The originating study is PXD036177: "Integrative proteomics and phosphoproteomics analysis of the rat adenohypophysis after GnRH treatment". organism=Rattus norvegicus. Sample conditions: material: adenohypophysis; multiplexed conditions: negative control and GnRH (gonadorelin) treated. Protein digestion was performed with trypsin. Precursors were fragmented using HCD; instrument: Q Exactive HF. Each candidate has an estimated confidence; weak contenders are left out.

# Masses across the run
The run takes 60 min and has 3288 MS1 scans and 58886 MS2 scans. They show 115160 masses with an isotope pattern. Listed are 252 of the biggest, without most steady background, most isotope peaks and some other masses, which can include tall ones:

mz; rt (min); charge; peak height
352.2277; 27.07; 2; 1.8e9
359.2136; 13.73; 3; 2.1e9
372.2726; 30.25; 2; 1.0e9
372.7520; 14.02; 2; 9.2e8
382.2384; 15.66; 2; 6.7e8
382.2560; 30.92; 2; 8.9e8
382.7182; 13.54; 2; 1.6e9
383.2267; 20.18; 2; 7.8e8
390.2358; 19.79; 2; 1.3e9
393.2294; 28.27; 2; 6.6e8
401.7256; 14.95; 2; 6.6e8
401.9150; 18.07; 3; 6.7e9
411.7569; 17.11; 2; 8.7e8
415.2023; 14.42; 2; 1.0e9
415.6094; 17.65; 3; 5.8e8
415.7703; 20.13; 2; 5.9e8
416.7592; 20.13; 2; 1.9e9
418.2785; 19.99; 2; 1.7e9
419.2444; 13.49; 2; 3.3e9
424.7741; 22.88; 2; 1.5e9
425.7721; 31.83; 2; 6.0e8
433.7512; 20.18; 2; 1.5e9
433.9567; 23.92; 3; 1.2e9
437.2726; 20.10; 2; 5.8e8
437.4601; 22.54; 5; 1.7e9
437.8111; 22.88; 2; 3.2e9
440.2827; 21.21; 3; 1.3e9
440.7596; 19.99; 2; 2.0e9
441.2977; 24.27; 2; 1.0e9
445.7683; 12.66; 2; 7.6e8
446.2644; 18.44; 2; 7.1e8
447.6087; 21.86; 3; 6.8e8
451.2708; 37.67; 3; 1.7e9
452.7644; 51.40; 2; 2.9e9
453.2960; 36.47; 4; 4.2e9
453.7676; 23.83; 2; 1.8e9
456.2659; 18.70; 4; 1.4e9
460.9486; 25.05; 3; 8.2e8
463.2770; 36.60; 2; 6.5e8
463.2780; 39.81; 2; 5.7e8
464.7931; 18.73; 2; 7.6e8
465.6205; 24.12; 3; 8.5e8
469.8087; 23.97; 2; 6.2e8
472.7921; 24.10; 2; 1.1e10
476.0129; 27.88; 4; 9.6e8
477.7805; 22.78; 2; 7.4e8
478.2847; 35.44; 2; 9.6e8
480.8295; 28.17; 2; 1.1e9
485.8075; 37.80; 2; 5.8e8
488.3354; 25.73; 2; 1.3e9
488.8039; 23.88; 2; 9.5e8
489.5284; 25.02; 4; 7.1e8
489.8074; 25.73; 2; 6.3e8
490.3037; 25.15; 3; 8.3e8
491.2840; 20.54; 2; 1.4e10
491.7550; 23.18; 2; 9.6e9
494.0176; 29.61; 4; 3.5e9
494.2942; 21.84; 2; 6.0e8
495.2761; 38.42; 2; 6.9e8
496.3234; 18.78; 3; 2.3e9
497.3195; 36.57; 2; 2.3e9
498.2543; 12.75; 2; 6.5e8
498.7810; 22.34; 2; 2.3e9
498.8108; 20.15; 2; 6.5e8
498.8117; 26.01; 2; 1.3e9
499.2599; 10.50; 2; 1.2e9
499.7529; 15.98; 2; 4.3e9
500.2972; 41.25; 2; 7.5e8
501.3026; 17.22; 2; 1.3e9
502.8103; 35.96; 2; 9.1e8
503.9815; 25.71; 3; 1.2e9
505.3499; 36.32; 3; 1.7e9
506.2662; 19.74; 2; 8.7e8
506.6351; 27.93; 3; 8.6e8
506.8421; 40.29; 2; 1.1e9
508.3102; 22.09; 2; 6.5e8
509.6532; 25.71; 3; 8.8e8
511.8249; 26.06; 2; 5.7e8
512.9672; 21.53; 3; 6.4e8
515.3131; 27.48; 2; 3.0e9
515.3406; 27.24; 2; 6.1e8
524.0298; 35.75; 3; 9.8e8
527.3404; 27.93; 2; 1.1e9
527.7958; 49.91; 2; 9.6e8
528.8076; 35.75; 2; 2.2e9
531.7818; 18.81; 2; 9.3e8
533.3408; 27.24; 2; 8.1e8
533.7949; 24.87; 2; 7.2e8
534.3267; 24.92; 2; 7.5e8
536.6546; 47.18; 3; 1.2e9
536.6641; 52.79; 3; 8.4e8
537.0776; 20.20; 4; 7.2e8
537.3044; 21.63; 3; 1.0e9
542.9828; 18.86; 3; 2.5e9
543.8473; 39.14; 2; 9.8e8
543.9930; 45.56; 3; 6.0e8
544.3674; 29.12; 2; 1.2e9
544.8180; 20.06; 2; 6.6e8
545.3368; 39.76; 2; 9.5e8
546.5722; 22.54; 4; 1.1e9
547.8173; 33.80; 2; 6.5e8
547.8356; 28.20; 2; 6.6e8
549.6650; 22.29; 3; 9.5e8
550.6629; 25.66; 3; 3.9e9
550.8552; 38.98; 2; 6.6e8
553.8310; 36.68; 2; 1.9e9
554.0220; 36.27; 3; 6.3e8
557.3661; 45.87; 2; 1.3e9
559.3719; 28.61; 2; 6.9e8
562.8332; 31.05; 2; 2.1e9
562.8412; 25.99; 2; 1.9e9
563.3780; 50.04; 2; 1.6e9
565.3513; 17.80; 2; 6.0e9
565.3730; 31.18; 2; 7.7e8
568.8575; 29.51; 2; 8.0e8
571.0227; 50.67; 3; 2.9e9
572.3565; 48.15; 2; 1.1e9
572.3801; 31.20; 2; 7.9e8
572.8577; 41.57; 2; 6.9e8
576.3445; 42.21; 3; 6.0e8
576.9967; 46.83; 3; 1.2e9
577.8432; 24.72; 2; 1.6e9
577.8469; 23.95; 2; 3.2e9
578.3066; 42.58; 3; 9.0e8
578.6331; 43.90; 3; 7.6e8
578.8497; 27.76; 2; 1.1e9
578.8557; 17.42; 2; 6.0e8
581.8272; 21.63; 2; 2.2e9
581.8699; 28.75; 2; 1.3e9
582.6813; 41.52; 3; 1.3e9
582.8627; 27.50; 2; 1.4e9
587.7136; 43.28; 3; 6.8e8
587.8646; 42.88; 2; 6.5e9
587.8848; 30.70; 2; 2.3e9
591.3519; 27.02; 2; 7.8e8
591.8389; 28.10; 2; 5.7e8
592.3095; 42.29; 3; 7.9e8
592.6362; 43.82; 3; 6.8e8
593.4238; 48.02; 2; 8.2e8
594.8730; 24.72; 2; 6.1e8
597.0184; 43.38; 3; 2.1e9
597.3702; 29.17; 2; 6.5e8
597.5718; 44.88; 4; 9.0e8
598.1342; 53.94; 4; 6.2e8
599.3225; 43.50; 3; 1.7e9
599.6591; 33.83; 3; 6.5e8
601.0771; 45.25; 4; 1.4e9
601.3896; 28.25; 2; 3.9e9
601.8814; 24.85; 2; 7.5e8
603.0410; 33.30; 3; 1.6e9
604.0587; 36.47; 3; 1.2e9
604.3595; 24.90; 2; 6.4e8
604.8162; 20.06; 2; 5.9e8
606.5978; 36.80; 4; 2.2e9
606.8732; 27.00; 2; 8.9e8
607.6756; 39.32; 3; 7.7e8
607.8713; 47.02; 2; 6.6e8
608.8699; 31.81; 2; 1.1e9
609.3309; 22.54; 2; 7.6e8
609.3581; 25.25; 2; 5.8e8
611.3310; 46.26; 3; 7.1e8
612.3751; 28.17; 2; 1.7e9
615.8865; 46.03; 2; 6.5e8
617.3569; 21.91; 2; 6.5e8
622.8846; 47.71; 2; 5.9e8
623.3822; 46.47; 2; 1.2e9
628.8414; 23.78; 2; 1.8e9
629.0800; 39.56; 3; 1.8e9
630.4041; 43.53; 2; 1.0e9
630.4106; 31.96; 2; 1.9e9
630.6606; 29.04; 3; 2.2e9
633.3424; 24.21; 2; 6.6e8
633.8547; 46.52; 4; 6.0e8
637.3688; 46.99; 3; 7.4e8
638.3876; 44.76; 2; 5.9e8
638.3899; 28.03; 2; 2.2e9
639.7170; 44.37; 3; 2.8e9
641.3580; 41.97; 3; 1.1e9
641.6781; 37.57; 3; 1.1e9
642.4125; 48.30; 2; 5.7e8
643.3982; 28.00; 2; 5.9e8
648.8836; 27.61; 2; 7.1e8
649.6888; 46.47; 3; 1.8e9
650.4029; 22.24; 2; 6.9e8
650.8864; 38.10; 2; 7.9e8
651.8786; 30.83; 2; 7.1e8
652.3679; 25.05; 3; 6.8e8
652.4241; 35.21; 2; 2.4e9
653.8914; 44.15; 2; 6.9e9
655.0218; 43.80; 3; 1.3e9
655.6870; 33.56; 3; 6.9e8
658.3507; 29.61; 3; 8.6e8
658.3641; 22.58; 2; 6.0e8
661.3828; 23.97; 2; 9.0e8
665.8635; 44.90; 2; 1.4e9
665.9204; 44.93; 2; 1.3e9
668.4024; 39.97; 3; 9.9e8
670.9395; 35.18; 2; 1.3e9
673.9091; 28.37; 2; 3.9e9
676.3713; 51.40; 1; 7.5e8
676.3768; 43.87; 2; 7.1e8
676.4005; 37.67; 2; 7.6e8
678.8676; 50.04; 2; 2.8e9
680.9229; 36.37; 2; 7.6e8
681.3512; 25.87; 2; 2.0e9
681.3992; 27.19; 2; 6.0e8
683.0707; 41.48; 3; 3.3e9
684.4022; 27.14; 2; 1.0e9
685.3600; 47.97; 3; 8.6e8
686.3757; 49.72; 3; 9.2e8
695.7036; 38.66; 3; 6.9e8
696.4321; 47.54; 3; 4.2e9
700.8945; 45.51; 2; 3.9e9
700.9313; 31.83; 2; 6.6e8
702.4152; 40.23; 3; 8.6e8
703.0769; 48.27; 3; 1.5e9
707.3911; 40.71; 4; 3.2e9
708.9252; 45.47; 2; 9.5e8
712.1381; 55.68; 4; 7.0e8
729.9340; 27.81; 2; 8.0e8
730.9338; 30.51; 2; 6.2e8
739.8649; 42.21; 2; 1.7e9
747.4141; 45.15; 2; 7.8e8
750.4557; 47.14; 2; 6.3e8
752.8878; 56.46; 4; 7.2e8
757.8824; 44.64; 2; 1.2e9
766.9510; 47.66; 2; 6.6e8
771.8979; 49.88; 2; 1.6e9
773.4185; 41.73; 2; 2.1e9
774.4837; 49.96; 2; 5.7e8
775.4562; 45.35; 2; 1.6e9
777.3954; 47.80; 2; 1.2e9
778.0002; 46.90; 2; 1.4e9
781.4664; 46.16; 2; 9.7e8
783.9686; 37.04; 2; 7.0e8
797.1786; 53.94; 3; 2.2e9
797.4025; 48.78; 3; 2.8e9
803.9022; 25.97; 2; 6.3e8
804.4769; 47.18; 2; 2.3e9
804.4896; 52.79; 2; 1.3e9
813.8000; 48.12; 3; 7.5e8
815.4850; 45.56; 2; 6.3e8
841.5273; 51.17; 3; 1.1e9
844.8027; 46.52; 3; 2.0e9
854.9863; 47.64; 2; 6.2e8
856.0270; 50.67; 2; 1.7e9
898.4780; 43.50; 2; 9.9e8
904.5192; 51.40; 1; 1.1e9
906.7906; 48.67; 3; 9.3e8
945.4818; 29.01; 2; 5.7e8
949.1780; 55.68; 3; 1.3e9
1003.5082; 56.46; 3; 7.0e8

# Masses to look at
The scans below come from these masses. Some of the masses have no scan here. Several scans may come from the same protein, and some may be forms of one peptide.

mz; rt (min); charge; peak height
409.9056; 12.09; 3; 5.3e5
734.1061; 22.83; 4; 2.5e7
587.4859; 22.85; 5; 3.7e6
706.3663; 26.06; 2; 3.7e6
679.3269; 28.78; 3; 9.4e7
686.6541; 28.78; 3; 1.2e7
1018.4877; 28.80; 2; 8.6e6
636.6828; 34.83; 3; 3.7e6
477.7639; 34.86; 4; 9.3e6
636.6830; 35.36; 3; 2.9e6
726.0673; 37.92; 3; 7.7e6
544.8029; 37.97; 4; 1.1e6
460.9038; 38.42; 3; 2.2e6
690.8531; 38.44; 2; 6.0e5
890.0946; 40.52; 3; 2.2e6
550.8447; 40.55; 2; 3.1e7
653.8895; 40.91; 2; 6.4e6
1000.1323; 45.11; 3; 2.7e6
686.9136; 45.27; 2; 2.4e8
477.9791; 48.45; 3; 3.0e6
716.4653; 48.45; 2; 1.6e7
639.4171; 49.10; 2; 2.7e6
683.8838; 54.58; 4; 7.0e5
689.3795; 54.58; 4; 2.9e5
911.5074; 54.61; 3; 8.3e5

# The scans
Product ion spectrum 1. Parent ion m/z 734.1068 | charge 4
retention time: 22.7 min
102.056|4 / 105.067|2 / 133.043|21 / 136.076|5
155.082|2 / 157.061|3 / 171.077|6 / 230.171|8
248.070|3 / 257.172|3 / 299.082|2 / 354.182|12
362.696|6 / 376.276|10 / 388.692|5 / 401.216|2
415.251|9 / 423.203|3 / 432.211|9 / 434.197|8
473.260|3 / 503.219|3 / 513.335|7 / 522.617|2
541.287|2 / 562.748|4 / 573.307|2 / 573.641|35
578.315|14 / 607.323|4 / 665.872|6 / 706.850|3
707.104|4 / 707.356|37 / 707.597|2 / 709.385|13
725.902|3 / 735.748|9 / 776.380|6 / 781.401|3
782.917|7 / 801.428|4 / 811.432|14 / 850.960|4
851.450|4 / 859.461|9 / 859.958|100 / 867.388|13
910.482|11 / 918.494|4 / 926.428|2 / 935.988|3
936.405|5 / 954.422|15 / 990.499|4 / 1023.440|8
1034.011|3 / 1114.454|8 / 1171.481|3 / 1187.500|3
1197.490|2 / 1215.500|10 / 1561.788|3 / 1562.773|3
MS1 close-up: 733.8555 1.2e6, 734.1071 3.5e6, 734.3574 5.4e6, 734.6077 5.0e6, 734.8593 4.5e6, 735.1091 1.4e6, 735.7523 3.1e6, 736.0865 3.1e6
Identified fragments:
mz,ion
102.056,immonium E
133.043,immonium C(cam)
136.076,immonium Y
155.082,internal-PG
230.171,tag ion
248.070,internal-C(cam)S
257.172,y2 2+
376.276,y1
401.216,y4 2+
415.251,b2
473.260,y8 3+
513.335,y2
541.287,y10 3+
573.641,y11 3+
578.315,b3
607.323,y12 3+
665.872,y7 2+
707.356,b4
709.385,y8 2+
782.917,y9 2+
801.428,y4
811.432,y10 2+
850.960,y11-H2O 2+
851.450,y11-NH3 2+
859.958,y11 2+
867.388,b5
910.482,y12 2+
926.428,a6
936.405,b6-H2O
954.422,b6
990.499,y13 2+
1034.011,y14 2+
1114.454,b7
1187.500,a8
1197.490,b8-H2O
1215.500,b8
ID: (tmt)-GQYEC(cam)SC(cam)TPGFSGK(tmt)DC(cam)QHK(tmt)
Confidence: 0.99

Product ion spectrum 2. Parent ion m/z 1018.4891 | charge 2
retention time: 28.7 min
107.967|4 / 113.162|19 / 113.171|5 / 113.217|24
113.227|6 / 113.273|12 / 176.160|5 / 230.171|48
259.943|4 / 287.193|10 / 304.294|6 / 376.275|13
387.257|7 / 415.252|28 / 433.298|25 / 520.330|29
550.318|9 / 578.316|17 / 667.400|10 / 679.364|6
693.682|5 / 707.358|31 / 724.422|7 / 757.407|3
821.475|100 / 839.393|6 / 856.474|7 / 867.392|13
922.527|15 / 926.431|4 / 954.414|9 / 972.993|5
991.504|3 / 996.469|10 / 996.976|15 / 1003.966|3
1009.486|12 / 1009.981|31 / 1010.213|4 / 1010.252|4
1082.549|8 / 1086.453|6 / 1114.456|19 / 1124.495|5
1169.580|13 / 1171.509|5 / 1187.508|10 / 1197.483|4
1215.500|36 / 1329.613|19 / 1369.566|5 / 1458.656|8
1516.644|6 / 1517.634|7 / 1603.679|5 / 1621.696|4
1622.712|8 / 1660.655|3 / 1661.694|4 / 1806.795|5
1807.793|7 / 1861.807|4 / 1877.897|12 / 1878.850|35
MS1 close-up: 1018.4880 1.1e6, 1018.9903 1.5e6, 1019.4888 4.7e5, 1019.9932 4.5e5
Against scan 1, the neutral mass is about 897.43 Da lighter. The peaks in common include scan 1's b2, b3, b4, b5, b6, b7, b8 and y1.
Identified fragments:
mz,ion
230.171,tag ion
287.193,b1
376.275,y1
387.257,a2
415.252,b2
433.298,y2
520.330,y3
550.318,a3
578.316,b3
667.400,y4
679.364,a4
707.358,b4
724.422,y5
821.475,y6
839.393,a5
867.392,b5
922.527,y7
926.431,a6
954.414,b6
1009.486,prec-H2O 2+
1009.981,prec-NH3 2+
1082.549,y8
1086.453,a7
1114.456,b7
1169.580,y9
1187.508,a8
1197.483,b8-H2O
1215.500,b8
1329.613,y10
1369.566,b10
1458.656,y11
1516.644,b11
1603.679,b12
ID: (tmt)-GQYEC(cam)SC(cam)TPGFSGK(tmt)
Confidence: 0.99

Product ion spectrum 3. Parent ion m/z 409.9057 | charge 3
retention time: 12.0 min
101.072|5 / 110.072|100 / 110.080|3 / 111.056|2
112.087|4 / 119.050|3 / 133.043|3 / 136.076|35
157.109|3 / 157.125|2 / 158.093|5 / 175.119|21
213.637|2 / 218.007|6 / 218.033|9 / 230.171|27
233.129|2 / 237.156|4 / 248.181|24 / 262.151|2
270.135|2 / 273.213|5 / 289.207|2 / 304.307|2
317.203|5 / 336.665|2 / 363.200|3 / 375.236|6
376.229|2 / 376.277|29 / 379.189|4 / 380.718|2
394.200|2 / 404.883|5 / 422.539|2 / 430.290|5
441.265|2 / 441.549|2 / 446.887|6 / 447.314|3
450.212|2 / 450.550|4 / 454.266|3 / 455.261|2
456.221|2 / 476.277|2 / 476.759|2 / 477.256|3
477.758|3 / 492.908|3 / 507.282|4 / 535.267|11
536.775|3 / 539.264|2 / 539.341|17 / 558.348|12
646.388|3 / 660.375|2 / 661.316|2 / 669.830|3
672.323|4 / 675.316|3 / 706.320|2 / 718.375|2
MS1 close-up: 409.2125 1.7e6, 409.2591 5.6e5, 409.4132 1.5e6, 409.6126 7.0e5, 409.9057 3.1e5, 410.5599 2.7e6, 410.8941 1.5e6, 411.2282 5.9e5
Identified fragments:
mz,ion
101.072,immonium Q
110.072,immonium H
112.087,immonium R-NH3
157.109,y1-H2O
158.093,y1-NH3
175.119,y1
230.171,tag ion
262.151,y2
289.207,a1
317.203,b1
363.200,y3
454.266,b2
476.277,y4
646.388,y6
ID: (tmt)-SHQGLITSR
Confidence: 0.99

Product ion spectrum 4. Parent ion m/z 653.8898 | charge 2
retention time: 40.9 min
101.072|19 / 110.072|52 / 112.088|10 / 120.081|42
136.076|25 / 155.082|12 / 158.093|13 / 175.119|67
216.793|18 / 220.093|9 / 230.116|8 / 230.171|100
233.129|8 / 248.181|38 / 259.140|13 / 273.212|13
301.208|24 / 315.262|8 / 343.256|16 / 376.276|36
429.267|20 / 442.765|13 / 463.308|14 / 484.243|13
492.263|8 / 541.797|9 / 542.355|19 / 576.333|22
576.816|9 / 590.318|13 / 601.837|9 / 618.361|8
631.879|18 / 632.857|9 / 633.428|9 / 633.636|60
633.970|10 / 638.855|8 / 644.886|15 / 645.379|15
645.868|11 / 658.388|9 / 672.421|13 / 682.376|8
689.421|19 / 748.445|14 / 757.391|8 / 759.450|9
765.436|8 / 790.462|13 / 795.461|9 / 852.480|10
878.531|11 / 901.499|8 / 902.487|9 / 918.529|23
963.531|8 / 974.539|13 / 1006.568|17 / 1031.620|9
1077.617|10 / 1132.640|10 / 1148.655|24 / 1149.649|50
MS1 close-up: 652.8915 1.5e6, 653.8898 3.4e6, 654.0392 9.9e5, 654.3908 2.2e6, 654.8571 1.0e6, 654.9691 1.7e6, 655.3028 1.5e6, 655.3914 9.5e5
Identified fragments:
mz,ion
101.072,immonium Q
112.088,immonium R-NH3
120.081,immonium F
158.093,y1-NH3
175.119,y1
230.171,tag ion
259.140,y2-NH3
273.212,a1
301.208,b1
429.267,b2
542.355,b3
618.361,y5
644.886,prec-H2O 2+
645.379,prec-NH3 2+
689.421,b4
765.436,y6
790.462,b5
901.499,b6-NH3
918.529,b6
1006.568,y8
1031.620,b7
1132.640,b8
ID: (tmt)-AQLFTQITR
Confidence: 0.99
Probably co-isolated: (tmt)-EHSVLGPYVDGLSK(tmt), charge 3, m/z 653.71; its peaks: y1 376.276, y2 463.308, b4 682.376, y5 748.445, b5 795.461, b6 852.480

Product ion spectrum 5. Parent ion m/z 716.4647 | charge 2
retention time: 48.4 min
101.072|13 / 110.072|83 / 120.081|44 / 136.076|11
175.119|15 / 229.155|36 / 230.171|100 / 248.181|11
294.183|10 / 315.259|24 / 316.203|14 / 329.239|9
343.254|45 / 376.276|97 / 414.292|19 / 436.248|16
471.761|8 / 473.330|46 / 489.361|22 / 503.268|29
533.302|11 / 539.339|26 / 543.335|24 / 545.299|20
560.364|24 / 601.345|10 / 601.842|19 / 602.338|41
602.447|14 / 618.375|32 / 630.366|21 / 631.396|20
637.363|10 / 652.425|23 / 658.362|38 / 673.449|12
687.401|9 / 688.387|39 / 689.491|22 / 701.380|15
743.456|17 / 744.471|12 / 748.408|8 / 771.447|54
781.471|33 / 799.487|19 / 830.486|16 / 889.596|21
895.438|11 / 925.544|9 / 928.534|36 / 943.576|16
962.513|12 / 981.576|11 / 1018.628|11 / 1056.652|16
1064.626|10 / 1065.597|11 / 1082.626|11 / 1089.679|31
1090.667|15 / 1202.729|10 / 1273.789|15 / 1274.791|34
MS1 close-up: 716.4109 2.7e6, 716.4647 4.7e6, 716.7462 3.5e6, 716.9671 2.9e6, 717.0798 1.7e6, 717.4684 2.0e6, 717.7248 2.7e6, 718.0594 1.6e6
Identified fragments:
mz,ion
230.171,tag ion
315.259,a1
343.254,b1
376.276,y1
414.292,b2
489.361,y2
543.335,b3
602.447,y3
630.366,b4
743.456,b5
830.486,b6
889.596,y6
925.544,b7-H2O
943.576,b7
1018.628,y7
1056.652,b8
1089.679,y8
ID: (tmt)-IAESLSLLK(tmt)
Confidence: 0.99
Probably co-isolated: (tmt)-EAVELPLTHFELYK(tmt), charge 3, m/z 716.41; its peaks: y2 539.339, y3 652.425, b4 658.362, b5 771.447, y4 781.471, y5 928.534, y6 1065.597, b8 1082.626

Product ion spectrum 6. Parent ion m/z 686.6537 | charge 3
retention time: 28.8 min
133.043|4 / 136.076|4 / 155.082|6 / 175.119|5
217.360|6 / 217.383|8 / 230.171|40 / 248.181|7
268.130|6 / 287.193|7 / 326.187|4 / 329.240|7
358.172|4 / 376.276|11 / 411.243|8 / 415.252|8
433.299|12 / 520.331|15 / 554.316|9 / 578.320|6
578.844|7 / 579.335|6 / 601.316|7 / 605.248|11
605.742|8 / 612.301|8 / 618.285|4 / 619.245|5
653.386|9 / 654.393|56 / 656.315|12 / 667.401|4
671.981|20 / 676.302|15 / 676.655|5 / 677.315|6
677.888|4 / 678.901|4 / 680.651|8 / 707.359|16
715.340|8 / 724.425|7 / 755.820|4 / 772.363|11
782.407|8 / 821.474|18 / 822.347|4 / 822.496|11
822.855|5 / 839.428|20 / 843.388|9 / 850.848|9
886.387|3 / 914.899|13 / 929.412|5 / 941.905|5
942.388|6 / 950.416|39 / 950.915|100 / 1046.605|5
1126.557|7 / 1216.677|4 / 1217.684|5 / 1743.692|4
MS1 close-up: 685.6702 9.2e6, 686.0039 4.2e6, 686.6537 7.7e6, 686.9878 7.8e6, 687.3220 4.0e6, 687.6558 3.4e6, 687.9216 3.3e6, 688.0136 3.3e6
Identified fragments: none
ID: no reliable match

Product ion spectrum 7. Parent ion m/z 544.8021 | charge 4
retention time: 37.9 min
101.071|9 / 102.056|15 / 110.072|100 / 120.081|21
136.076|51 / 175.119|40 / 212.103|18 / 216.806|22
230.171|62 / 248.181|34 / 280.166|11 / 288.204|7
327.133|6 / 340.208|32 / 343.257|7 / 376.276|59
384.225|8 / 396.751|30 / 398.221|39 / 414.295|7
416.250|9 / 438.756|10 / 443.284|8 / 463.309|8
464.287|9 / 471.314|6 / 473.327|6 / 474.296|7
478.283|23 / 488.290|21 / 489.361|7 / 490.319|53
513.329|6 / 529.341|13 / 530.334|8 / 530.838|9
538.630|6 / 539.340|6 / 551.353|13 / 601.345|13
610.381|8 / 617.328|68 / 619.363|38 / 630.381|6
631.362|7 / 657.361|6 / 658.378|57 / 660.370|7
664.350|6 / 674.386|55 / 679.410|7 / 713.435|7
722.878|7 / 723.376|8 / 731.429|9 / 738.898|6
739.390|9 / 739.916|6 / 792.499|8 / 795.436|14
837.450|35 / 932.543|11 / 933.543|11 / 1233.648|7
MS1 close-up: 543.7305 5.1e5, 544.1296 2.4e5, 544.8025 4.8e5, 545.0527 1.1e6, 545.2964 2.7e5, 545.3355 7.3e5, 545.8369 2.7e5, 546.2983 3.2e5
Identified fragments:
mz,ion
101.071,immonium Q
102.056,immonium E
110.072,immonium H
136.076,immonium Y
212.103,internal-PN
230.171,tag ion
327.133,internal-YY
340.208,b4 2+
376.276,y1
396.751,b5 2+
414.295,b2
478.283,b6 2+
490.319,y2
551.353,b3
617.328,b8 2+
619.363,y3
679.410,b4
722.878,b10 2+
723.376,b10 2+ M+1
792.499,b5
1233.648,b8
ID: (tmt)-ALHQLYYDPNIENK(tmt)
Confidence: 0.99
Probably co-isolated: (tmt)-WIEHYGEVTIR, charge 3, m/z 544.63; its peaks: y1 175.119, y2 288.204, b3 658.378, y6 674.386, b4 795.436, y7 837.450

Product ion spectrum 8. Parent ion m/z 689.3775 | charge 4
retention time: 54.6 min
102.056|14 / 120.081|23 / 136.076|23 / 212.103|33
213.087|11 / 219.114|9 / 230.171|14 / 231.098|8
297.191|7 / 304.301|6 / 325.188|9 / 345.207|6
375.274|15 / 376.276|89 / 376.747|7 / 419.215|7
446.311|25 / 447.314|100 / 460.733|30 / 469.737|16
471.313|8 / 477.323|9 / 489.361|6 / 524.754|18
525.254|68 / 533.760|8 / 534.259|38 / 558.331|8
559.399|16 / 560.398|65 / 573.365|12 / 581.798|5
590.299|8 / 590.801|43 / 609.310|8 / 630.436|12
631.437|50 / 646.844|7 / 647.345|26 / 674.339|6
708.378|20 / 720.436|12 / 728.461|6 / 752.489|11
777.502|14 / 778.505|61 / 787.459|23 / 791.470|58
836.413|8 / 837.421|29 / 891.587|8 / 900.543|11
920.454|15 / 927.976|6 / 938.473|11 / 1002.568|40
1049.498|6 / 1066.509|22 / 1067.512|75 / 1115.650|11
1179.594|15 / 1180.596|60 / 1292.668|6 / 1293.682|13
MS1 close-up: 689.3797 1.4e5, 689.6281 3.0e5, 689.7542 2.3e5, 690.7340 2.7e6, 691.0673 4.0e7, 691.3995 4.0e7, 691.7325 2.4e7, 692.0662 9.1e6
Identified fragments:
mz,ion
230.171,tag ion
376.276,y1
477.323,y2
573.365,b3
787.459,b5
900.543,b6
927.976,y16 2+
ID: (tmt)-MVLVDLP(ox)GVINTVTSGMAPDTK(tmt) + a sodium ion in place of a proton (+21.982 Da) (site open)
Confidence: 0.25
Other candidates: (tmt)-MVLVDLPGVINTVTSGM(ox)APDTK(tmt) + a sodium ion in place of a proton (+21.982 Da) (site open) (prob. 0.15); none of these (prob. 0.60)

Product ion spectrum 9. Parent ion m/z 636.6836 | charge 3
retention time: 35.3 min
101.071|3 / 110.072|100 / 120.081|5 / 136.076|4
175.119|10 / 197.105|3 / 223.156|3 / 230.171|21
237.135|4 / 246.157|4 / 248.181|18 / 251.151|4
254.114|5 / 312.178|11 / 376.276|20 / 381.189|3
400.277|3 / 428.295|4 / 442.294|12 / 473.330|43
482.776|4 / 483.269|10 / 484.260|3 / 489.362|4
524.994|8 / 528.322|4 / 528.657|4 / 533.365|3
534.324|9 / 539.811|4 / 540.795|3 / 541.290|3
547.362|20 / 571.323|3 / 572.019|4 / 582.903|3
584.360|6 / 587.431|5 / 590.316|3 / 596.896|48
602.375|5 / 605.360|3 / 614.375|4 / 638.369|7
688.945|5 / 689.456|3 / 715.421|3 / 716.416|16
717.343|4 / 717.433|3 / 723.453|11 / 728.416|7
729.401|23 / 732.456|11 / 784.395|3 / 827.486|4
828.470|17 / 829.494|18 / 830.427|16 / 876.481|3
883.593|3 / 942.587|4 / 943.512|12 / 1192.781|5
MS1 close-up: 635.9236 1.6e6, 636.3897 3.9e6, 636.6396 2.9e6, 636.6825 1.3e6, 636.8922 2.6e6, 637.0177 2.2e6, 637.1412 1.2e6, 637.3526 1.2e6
Identified fragments:
mz,ion
101.071,immonium Q
110.072,immonium H
136.076,immonium Y
175.119,y1
230.171,tag ion
312.178,y2
400.277,b2
483.269,b7 2+
539.811,b8 2+
540.795,y8 2+
590.316,y9 2+
614.375,b4
717.343,y5
729.401,b5
828.470,b6
830.427,y6
943.512,y7
ID: (tmt)-VAVN(deam)DVHLLQYNHR
Confidence: 0.95

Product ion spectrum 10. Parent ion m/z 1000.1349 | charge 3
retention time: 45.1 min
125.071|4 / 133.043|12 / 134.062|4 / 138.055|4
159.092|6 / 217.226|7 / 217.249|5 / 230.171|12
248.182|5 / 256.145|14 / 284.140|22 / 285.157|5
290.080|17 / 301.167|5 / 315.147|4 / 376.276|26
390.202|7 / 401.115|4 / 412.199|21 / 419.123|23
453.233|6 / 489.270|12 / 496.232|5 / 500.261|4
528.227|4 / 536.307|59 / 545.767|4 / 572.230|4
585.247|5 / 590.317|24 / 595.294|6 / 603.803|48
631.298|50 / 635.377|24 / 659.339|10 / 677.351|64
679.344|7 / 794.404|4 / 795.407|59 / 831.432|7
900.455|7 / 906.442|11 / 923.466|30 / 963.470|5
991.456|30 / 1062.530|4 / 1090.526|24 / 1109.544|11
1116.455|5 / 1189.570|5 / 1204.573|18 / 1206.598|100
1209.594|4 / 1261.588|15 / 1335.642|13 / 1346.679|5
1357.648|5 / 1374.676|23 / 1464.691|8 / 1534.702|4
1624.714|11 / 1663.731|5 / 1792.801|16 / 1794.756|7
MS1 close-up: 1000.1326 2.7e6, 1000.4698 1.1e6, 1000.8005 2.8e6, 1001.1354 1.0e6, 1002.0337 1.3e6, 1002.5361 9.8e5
Identified fragments:
mz,ion
133.043,immonium C(cam)
159.092,immonium W
230.171,tag ion
256.145,internal-PW-CO
284.140,internal-PW
285.157,internal-NGL
290.080,internal-C(cam)E
315.147,internal-WQ
376.276,y1
390.202,b1
401.115,internal-C(cam)EE-H2O
412.199,internal-PWQ
419.123,internal-C(cam)EE
489.270,b2
528.227,internal-PGC(cam)VN
536.307,y2
572.230,internal-PWQC(cam)
585.247,internal-PGC(cam)VNG
590.317,b3
595.294,y7-NH3 2+
603.803,y7 2+
635.377,y3
659.339,b4-H2O
677.351,b4
795.407,y4
831.432,b6
906.442,y5-NH3
923.466,y5
991.456,b7
1062.530,a8
1090.526,b8
1109.544,y6
1189.570,y7-NH3
1204.573,b9
1206.598,y7
1261.588,b10
1335.642,y8
1346.679,a11
1357.648,b11-NH3
1374.676,b11
1464.691,y9
1534.702,b12
1624.714,y10
1792.801,b14
ID: (tmt)-C(cam)VTSPGC(cam)VNGLC(cam)EEPWQC(cam)VC(cam)K(tmt)
Confidence: 0.99

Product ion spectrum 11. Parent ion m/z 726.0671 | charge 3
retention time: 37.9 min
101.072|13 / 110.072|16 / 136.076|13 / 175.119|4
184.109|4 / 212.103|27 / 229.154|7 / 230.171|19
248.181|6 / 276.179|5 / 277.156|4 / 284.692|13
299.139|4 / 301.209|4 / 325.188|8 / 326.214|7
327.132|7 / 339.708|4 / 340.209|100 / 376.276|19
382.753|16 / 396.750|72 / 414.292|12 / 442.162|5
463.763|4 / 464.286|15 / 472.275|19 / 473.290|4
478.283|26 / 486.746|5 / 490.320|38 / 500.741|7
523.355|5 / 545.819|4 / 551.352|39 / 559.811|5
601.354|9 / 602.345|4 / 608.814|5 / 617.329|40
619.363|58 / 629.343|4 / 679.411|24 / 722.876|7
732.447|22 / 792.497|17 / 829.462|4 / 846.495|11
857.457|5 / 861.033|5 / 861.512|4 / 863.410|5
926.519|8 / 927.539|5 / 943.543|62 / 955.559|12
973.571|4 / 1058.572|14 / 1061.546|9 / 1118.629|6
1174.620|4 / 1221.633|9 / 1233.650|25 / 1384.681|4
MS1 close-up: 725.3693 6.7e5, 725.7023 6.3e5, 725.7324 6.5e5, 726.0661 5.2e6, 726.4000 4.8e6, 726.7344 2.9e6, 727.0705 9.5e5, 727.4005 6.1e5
The same neutral mass as scan 7, in a different charge state and at about the same time. The peaks in common include scan 7's b5 2+, b6 2+, b8, b8 2+, b10 2+, y1, y2 and y3.
Identified fragments:
mz,ion
101.072,immonium Q
110.072,immonium H
136.076,immonium Y
184.109,internal-PN-CO
212.103,internal-PN
230.171,tag ion
276.179,b3 2+
277.156,internal-LY
301.209,b1
325.188,internal-PNI
327.132,internal-DPN
340.209,b4 2+
376.276,y1
396.750,b5 2+
414.292,b2
442.162,internal-YYD
463.763,y6-NH3 2+
472.275,y6 2+
473.290,y2-NH3
478.283,b6 2+
490.320,y2
523.355,a3
551.352,b3
559.811,b7 2+
601.354,y3-H2O
608.814,b8-NH3 2+
617.329,b8 2+
619.363,y3
679.411,b4
722.876,b10 2+
732.447,y4
792.497,b5
829.462,y5-NH3
846.495,y5
926.519,y6-NH3
943.543,y6
955.559,b6
1058.572,y7
1118.629,b7
1221.633,y8
1233.650,b8
ID: (tmt)-ALHQLYYDPNIENK(tmt)
Confidence: 0.99

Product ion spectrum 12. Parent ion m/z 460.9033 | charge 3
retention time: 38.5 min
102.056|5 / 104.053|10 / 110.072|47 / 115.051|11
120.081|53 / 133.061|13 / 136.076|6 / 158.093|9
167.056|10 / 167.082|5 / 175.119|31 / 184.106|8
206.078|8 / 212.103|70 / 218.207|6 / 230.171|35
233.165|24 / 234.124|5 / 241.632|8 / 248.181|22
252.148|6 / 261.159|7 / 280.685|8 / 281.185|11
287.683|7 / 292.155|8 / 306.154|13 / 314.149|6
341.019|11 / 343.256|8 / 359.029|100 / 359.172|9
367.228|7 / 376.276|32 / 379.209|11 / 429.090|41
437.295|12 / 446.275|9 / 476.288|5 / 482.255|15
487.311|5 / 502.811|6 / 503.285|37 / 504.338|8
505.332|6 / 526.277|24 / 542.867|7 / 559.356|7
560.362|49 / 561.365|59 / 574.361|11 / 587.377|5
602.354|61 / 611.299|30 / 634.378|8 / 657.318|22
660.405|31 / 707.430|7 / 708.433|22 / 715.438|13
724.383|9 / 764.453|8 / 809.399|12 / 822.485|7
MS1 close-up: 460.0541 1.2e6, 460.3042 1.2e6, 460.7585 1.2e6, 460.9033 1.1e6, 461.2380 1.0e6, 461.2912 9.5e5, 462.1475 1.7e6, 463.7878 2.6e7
Identified fragments:
mz,ion
102.056,immonium E
104.053,immonium M
110.072,immonium H
120.081,immonium F
158.093,y1-NH3
175.119,y1
230.171,tag ion
241.632,b2 2+
306.154,b3 2+
367.228,b1
379.209,y3
482.255,b2
526.277,y4
611.299,b3
657.318,y5
724.383,b4
ID: (tmt)-HDEIMFGFR
Confidence: 0.99

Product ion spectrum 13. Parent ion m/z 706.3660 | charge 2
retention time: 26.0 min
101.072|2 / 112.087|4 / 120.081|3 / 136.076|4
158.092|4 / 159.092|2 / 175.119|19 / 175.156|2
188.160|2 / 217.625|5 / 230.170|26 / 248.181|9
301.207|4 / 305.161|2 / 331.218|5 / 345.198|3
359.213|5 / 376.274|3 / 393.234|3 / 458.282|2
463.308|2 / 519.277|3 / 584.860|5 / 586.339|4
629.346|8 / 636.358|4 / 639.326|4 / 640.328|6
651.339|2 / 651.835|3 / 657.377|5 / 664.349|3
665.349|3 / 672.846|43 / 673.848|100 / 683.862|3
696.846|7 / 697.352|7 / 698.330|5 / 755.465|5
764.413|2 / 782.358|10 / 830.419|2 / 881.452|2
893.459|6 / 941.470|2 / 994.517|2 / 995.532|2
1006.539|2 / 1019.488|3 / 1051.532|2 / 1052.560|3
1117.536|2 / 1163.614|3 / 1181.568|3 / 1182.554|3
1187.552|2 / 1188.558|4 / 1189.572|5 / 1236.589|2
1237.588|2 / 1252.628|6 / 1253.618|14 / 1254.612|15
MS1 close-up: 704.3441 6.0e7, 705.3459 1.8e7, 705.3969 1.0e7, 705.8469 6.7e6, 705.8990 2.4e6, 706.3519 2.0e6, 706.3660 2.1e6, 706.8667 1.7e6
Identified fragments:
mz,ion
101.072,immonium Q
112.087,immonium R-NH3
136.076,immonium Y
158.092,y1-NH3
175.119,y1
230.170,tag ion
393.234,b1
519.277,y4
636.358,b4
697.352,prec-H2O 2+
764.413,b5
893.459,b6
1006.539,b7
1019.488,y9
ID: (tmt)-YGSVQEIC(cam)AR
Confidence: 0.75
Other candidates: none of these (prob. 0.25)

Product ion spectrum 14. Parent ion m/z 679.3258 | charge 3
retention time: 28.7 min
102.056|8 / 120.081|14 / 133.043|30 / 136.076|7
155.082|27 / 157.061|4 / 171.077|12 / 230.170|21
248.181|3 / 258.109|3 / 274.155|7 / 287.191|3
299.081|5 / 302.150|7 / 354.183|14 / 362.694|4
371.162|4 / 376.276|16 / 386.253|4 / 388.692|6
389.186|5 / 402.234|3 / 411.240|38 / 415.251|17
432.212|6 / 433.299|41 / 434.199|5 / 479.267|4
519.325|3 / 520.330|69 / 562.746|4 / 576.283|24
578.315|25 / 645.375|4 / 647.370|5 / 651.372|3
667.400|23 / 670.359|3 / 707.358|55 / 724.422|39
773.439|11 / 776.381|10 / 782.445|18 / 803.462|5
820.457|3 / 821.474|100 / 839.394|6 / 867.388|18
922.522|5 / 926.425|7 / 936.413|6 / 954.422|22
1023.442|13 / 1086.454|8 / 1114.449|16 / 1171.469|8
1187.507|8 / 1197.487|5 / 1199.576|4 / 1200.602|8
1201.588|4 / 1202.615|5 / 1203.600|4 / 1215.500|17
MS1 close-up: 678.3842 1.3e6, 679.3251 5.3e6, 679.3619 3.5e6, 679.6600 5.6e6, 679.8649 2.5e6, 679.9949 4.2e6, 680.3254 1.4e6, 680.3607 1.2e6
The same neutral mass as scan 2, at another charge and at about the same time. The peaks in common include that scan's b8, y1, y2, y3, y4, y5, y6 and y7.
Identified fragments:
mz,ion
102.056,immonium E
120.081,immonium F
133.043,immonium C(cam)
136.076,immonium Y
155.082,internal-PG
230.170,tag ion
287.191,b1
302.150,internal-PGF
376.276,y1
389.186,internal-PGFS
402.234,y6-H2O 2+
411.240,y6 2+
415.251,b2
433.299,y2
520.330,y3
578.315,b3
667.400,y4
707.358,b4
724.422,y5
803.462,y6-H2O
821.474,y6
839.394,a5
867.388,b5
922.522,y7
926.425,a6
936.413,b6-H2O
954.422,b6
1086.454,a7
1114.449,b7
1187.507,a8
1197.487,b8-H2O
1215.500,b8
ID: (tmt)-GQYEC(cam)SC(cam)TPGFSGK(tmt)
Confidence: 0.99

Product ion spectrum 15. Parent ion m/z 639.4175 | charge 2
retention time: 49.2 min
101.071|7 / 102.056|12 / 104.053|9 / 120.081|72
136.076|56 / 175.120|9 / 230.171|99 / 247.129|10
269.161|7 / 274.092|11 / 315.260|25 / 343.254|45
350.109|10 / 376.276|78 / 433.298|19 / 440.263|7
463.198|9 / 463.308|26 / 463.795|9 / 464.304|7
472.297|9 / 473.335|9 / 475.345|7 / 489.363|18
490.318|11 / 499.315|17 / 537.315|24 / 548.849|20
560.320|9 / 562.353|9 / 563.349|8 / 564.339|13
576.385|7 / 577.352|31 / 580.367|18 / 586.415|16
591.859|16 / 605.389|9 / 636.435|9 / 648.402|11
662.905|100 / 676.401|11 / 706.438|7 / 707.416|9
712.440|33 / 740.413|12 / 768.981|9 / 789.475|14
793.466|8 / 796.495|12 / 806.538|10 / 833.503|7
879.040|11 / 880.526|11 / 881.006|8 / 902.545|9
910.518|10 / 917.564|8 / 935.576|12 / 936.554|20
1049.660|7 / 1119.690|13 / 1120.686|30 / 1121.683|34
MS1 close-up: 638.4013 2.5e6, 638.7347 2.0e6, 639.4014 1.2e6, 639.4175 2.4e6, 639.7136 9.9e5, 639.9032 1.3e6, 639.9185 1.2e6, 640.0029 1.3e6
Identified fragments:
mz,ion
102.056,immonium E
120.081,immonium F
230.171,tag ion
315.260,a1
343.254,b1
376.276,y1
472.297,b2
489.363,y2
636.435,y3
789.475,b5
806.538,y5
902.545,b6
917.564,y6-H2O
935.576,y6
ID: (tmt)-LEGLFLK(tmt)
Confidence: 0.90

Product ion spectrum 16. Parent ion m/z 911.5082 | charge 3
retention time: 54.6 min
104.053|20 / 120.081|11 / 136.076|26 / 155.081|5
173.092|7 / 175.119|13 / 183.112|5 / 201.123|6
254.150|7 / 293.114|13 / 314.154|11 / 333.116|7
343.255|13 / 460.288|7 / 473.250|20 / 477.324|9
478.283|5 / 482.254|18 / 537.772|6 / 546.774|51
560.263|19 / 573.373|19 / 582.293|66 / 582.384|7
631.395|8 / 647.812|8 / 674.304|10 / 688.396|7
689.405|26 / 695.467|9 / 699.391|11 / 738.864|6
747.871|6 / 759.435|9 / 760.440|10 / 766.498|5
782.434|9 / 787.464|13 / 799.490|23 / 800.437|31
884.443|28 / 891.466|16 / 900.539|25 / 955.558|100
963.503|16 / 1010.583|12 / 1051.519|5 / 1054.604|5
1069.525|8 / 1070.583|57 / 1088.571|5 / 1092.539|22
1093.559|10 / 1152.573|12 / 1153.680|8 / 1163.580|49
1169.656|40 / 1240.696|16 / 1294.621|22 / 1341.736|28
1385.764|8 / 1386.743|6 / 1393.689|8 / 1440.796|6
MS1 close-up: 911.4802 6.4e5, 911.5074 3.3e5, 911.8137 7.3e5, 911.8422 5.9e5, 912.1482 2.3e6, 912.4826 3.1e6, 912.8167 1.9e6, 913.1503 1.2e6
Identified fragments:
mz,ion
104.053,immonium M
460.288,b2
477.324,y2
573.373,b3
689.405,y4
760.440,y5
787.464,b5
900.539,b6
1051.519,y8
1054.604,b8
1088.571,y9-CH4SO
1152.573,y9
1153.680,b9
ID: (tmt)-MVLVDLPGVINTVTSGM(ox)APDTK(tmt)
Confidence: 0.90

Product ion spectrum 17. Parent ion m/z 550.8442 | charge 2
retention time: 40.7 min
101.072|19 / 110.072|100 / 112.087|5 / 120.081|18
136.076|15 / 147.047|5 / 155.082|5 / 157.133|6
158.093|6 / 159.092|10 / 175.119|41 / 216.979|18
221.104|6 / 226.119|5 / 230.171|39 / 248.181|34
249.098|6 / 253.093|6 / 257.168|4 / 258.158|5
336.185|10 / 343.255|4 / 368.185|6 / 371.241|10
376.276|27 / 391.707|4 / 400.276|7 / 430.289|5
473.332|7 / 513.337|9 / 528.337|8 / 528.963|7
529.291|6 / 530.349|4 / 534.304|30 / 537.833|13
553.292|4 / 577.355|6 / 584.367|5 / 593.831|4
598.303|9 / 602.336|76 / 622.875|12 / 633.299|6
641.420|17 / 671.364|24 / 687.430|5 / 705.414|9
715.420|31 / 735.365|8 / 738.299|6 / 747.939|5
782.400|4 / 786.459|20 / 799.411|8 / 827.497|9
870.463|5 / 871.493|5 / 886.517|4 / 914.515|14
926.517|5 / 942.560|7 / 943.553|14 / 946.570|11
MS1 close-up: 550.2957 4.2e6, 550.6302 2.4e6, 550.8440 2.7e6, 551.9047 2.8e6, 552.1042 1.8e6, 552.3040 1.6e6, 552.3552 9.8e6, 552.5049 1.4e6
Identified fragments:
mz,ion
101.072,immonium Q
112.087,immonium R-NH3
158.093,y1-NH3
159.092,immonium W
175.119,y1
230.171,tag ion
528.337,b3
641.420,b4
827.497,b5
ID: (tmt)-GQILWVR
Confidence: 0.90
Probably co-isolated: (tmt)-GISDLAQHYLM(ox)R, charge 3, m/z 550.30; its peaks: b2 400.276, y4 598.303, b4 602.336, b5 715.420, y5 735.365, b6 786.459, b7 914.515

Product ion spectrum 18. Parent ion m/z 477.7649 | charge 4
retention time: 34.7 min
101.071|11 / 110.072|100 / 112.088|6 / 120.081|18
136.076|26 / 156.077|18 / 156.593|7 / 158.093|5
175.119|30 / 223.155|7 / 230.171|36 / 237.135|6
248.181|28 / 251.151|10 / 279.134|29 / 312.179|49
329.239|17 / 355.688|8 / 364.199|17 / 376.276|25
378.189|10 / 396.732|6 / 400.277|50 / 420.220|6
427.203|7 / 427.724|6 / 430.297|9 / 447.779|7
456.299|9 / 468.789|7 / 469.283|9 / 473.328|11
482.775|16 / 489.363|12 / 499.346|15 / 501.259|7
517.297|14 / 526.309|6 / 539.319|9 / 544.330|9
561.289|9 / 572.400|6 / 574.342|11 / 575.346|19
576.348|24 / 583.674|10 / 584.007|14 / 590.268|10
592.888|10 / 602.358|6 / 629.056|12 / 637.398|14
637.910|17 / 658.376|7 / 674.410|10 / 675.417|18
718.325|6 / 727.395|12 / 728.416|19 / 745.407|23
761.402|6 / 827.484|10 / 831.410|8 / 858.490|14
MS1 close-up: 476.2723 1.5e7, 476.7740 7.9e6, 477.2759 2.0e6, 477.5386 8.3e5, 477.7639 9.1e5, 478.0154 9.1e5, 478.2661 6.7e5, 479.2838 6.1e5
Same neutral mass as scan 9, at another charge. A modification may sit on another residue here, which would move the fragments between the two sites. The peaks in common include that scan's b2, y1 and y2.
Identified fragments:
mz,ion
101.071,immonium Q
110.072,immonium H
112.088,immonium R-NH3
136.076,immonium Y
156.593,y2 2+
158.093,y1-NH3
175.119,y1
230.171,tag ion
312.179,y2
329.239,b1
400.277,b2
427.203,y3
482.775,b7 2+
499.346,b3
539.319,b8 2+
590.268,y4
718.325,y5
728.416,b5
827.484,b6
831.410,y6
ID: (tmt)-VAVNDVHLLQYN(deam)HR
Confidence: 0.99

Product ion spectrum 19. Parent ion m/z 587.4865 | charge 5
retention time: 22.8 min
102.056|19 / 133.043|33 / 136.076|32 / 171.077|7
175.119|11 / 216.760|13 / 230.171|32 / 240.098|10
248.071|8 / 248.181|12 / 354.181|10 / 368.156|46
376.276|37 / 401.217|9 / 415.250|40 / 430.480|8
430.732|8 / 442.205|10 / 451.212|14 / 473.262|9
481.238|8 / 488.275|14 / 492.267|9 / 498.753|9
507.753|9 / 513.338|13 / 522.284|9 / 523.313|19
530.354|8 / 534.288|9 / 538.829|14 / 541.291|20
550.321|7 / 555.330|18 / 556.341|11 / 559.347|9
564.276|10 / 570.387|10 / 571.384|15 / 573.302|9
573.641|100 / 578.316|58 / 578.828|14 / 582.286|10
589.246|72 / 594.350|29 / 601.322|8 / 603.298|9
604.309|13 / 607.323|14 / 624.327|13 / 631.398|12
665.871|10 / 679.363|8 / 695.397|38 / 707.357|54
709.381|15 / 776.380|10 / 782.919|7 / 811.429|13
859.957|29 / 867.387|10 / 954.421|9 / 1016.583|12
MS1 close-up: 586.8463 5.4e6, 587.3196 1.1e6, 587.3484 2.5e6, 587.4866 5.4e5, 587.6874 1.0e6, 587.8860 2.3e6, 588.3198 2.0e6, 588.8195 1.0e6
The same neutral mass as scan 1, in a different charge state and at about the same time. The peaks in common include that scan's y8 2+, y8 3+, y9 2+, y10 2+, y10 3+, y11 2+, y11 3+ and y12 3+.
Identified fragments:
mz,ion
102.056,immonium E
133.043,immonium C(cam)
136.076,immonium Y
230.171,tag ion
248.071,internal-C(cam)S
376.276,y1
401.217,y4 2+
415.250,b2
473.262,y8 3+
513.338,y2
522.284,y9 3+
541.291,y10 3+
550.321,a3
573.641,y11 3+
578.316,b3
607.323,y12 3+
665.871,y7 2+
679.363,a4
707.357,b4
709.381,y8 2+
782.919,y9 2+
811.429,y10 2+
859.957,y11 2+
867.387,b5
954.421,b6
ID: (tmt)-GQYEC(cam)SC(cam)TPGFSGK(tmt)DC(cam)QHK(tmt)
Confidence: 0.99

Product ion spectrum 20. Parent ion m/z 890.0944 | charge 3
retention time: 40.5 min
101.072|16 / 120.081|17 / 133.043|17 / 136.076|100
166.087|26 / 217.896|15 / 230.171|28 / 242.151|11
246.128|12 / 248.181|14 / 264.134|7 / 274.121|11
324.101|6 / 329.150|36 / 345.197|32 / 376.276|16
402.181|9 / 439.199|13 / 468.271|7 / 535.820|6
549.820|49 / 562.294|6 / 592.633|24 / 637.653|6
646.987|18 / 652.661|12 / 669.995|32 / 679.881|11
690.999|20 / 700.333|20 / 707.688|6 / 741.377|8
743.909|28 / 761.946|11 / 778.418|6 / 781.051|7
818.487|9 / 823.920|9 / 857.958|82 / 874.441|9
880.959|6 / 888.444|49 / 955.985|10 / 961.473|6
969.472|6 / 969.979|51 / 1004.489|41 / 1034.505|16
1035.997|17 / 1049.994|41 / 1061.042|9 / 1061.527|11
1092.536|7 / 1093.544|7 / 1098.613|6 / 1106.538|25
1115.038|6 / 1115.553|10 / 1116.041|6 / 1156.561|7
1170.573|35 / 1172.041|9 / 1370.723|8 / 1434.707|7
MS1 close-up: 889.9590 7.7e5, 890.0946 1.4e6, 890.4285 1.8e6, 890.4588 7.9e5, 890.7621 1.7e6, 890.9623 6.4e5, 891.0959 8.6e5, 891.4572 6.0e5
Identified fragments:
mz,ion
101.072,immonium Q
120.081,immonium F
133.043,immonium C(cam)
136.076,immonium Y
166.087,y1
230.171,tag ion
242.151,internal-LQ
246.128,internal-C(cam)L-CO
274.121,internal-C(cam)L
324.101,internal-YC(cam)
329.150,y2
402.181,internal-C(cam)LQ
439.199,y3-H2O
468.271,b2
549.820,b6 2+
679.881,b8 2+
741.377,b5
743.909,b9 2+
823.920,b10 2+
888.444,b11 2+
961.473,b12-NH3 2+
969.979,b12 2+
1049.994,b13 2+
1106.538,b14 2+
1170.573,b15 2+
ID: (tmt)-THSGEK(tmt)PYQC(cam)EYC(cam)LQYF
Confidence: 0.99

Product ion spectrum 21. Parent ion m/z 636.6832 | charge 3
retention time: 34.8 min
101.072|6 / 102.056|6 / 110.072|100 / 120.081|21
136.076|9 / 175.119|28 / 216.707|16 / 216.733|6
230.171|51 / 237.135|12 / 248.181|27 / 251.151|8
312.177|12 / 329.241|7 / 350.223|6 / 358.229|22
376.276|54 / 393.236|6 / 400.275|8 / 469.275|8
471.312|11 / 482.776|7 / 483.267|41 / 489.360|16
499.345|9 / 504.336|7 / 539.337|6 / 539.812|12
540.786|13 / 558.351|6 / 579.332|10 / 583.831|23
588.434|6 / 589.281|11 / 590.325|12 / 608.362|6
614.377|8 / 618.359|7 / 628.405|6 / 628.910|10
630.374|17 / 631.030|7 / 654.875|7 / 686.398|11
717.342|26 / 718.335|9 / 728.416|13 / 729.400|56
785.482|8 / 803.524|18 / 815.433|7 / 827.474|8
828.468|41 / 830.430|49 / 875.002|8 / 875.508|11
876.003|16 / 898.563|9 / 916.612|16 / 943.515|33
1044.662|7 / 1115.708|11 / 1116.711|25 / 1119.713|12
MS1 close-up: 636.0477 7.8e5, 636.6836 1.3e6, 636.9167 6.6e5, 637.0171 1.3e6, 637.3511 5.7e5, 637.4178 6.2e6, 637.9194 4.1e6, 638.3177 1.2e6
The same precursor as scan 9. The peaks in common include scan 9's b8 2+, y1, y2, y5, y6, y7, y8 2+ and y9 2+.
Identified fragments:
mz,ion
101.072,immonium Q
110.072,immonium H
136.076,immonium Y
175.119,y1
230.171,tag ion
237.135,internal-VH
251.151,internal-HL
312.177,y2
329.241,b1
400.275,b2
483.267,b7 2+
499.345,b3
539.812,b8 2+
540.786,y8 2+
589.281,y4
590.325,y9 2+
614.377,b4
717.342,y5
729.400,b5
828.468,b6
830.430,y6
943.515,y7
ID: (tmt)-VAVN(deam)DVHLLQYNHR
Confidence: 0.98

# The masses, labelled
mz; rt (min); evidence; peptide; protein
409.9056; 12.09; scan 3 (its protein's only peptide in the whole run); (tmt)-SHQGLITSR; Mast4 (rests on one peptide)
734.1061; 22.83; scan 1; (tmt)-GQYEC(cam)SC(cam)TPGFSGK(tmt)DC(cam)QHK(tmt); Dlk1
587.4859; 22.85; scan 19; (tmt)-GQYEC(cam)SC(cam)TPGFSGK(tmt)DC(cam)QHK(tmt); Dlk1
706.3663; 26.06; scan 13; (tmt)-YGSVQEIC(cam)AR (uncertain); Atp2b4, if the peptide is right
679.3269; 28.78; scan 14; (tmt)-GQYEC(cam)SC(cam)TPGFSGK(tmt); Dlk1
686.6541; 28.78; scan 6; unknown; -
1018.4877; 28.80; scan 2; (tmt)-GQYEC(cam)SC(cam)TPGFSGK(tmt); Dlk1
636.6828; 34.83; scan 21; (tmt)-VAVN(deam)DVHLLQYNHR; Lgals3
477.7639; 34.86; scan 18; (tmt)-VAVNDVHLLQYN(deam)HR; Lgals3
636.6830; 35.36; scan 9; (tmt)-VAVN(deam)DVHLLQYNHR; Lgals3
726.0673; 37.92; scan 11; (tmt)-ALHQLYYDPNIENK(tmt); Ipo13
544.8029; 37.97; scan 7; (tmt)-ALHQLYYDPNIENK(tmt); Ipo13
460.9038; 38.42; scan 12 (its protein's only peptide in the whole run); (tmt)-HDEIMFGFR; Extl3 (rests on one peptide)
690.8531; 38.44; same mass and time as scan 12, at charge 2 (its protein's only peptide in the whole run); (tmt)-HDEIMFGFR; Extl3 (rests on one peptide)
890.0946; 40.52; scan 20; (tmt)-THSGEK(tmt)PYQC(cam)EYC(cam)LQYF; Znf148
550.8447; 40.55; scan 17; (tmt)-GQILWVR; Atp2b4
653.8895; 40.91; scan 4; (tmt)-AQLFTQITR; Ipo13
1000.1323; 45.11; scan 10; (tmt)-C(cam)VTSPGC(cam)VNGLC(cam)EEPWQC(cam)VC(cam)K(tmt); Dlk1
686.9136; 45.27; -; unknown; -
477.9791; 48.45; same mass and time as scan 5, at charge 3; (tmt)-IAESLSLLK(tmt); Opa1
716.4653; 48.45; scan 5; (tmt)-IAESLSLLK(tmt); Opa1
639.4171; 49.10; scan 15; (tmt)-LEGLFLK(tmt); Znf148
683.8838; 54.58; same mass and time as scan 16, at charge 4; (tmt)-MVLVDLPGVINTVTSGM(ox)APDTK(tmt); Opa1
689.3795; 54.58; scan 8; (tmt)-MVLVDLP(ox)GVINTVTSGMAPDTK(tmt) with a sodium ion in place of a proton (+21.982 Da); the site is not settled (only a guess); Opa1, if the peptide is right
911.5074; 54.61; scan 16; (tmt)-MVLVDLPGVINTVTSGM(ox)APDTK(tmt); Opa1

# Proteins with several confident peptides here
- Scans 1, 2, 10, 14 and 19: 3 peptides of Protein delta homolog 1 (Dlk1, O70534). These scans cover residues 57-77 and 109-127 of its 383 residues.
- Scans 4, 7 and 11: 2 peptides of Importin-13 (Ipo13, A0A8I6ADX9). These scans cover residues 50-63 and 124-132 of its 984 residues.
- Scans 5 and 16: 2 peptides of Dynamin-like GTPase OPA1, mitochondrial (Opa1, Q2TA68). These scans cover residues 172-180 and 394-415 of its 960 residues. Scan 8 may belong here too.
- Scans 15 and 20: 2 peptides of Zinc finger protein 148 (Znf148, Q62806). These scans cover residues 7-13 and 248-264 of its 794 residues.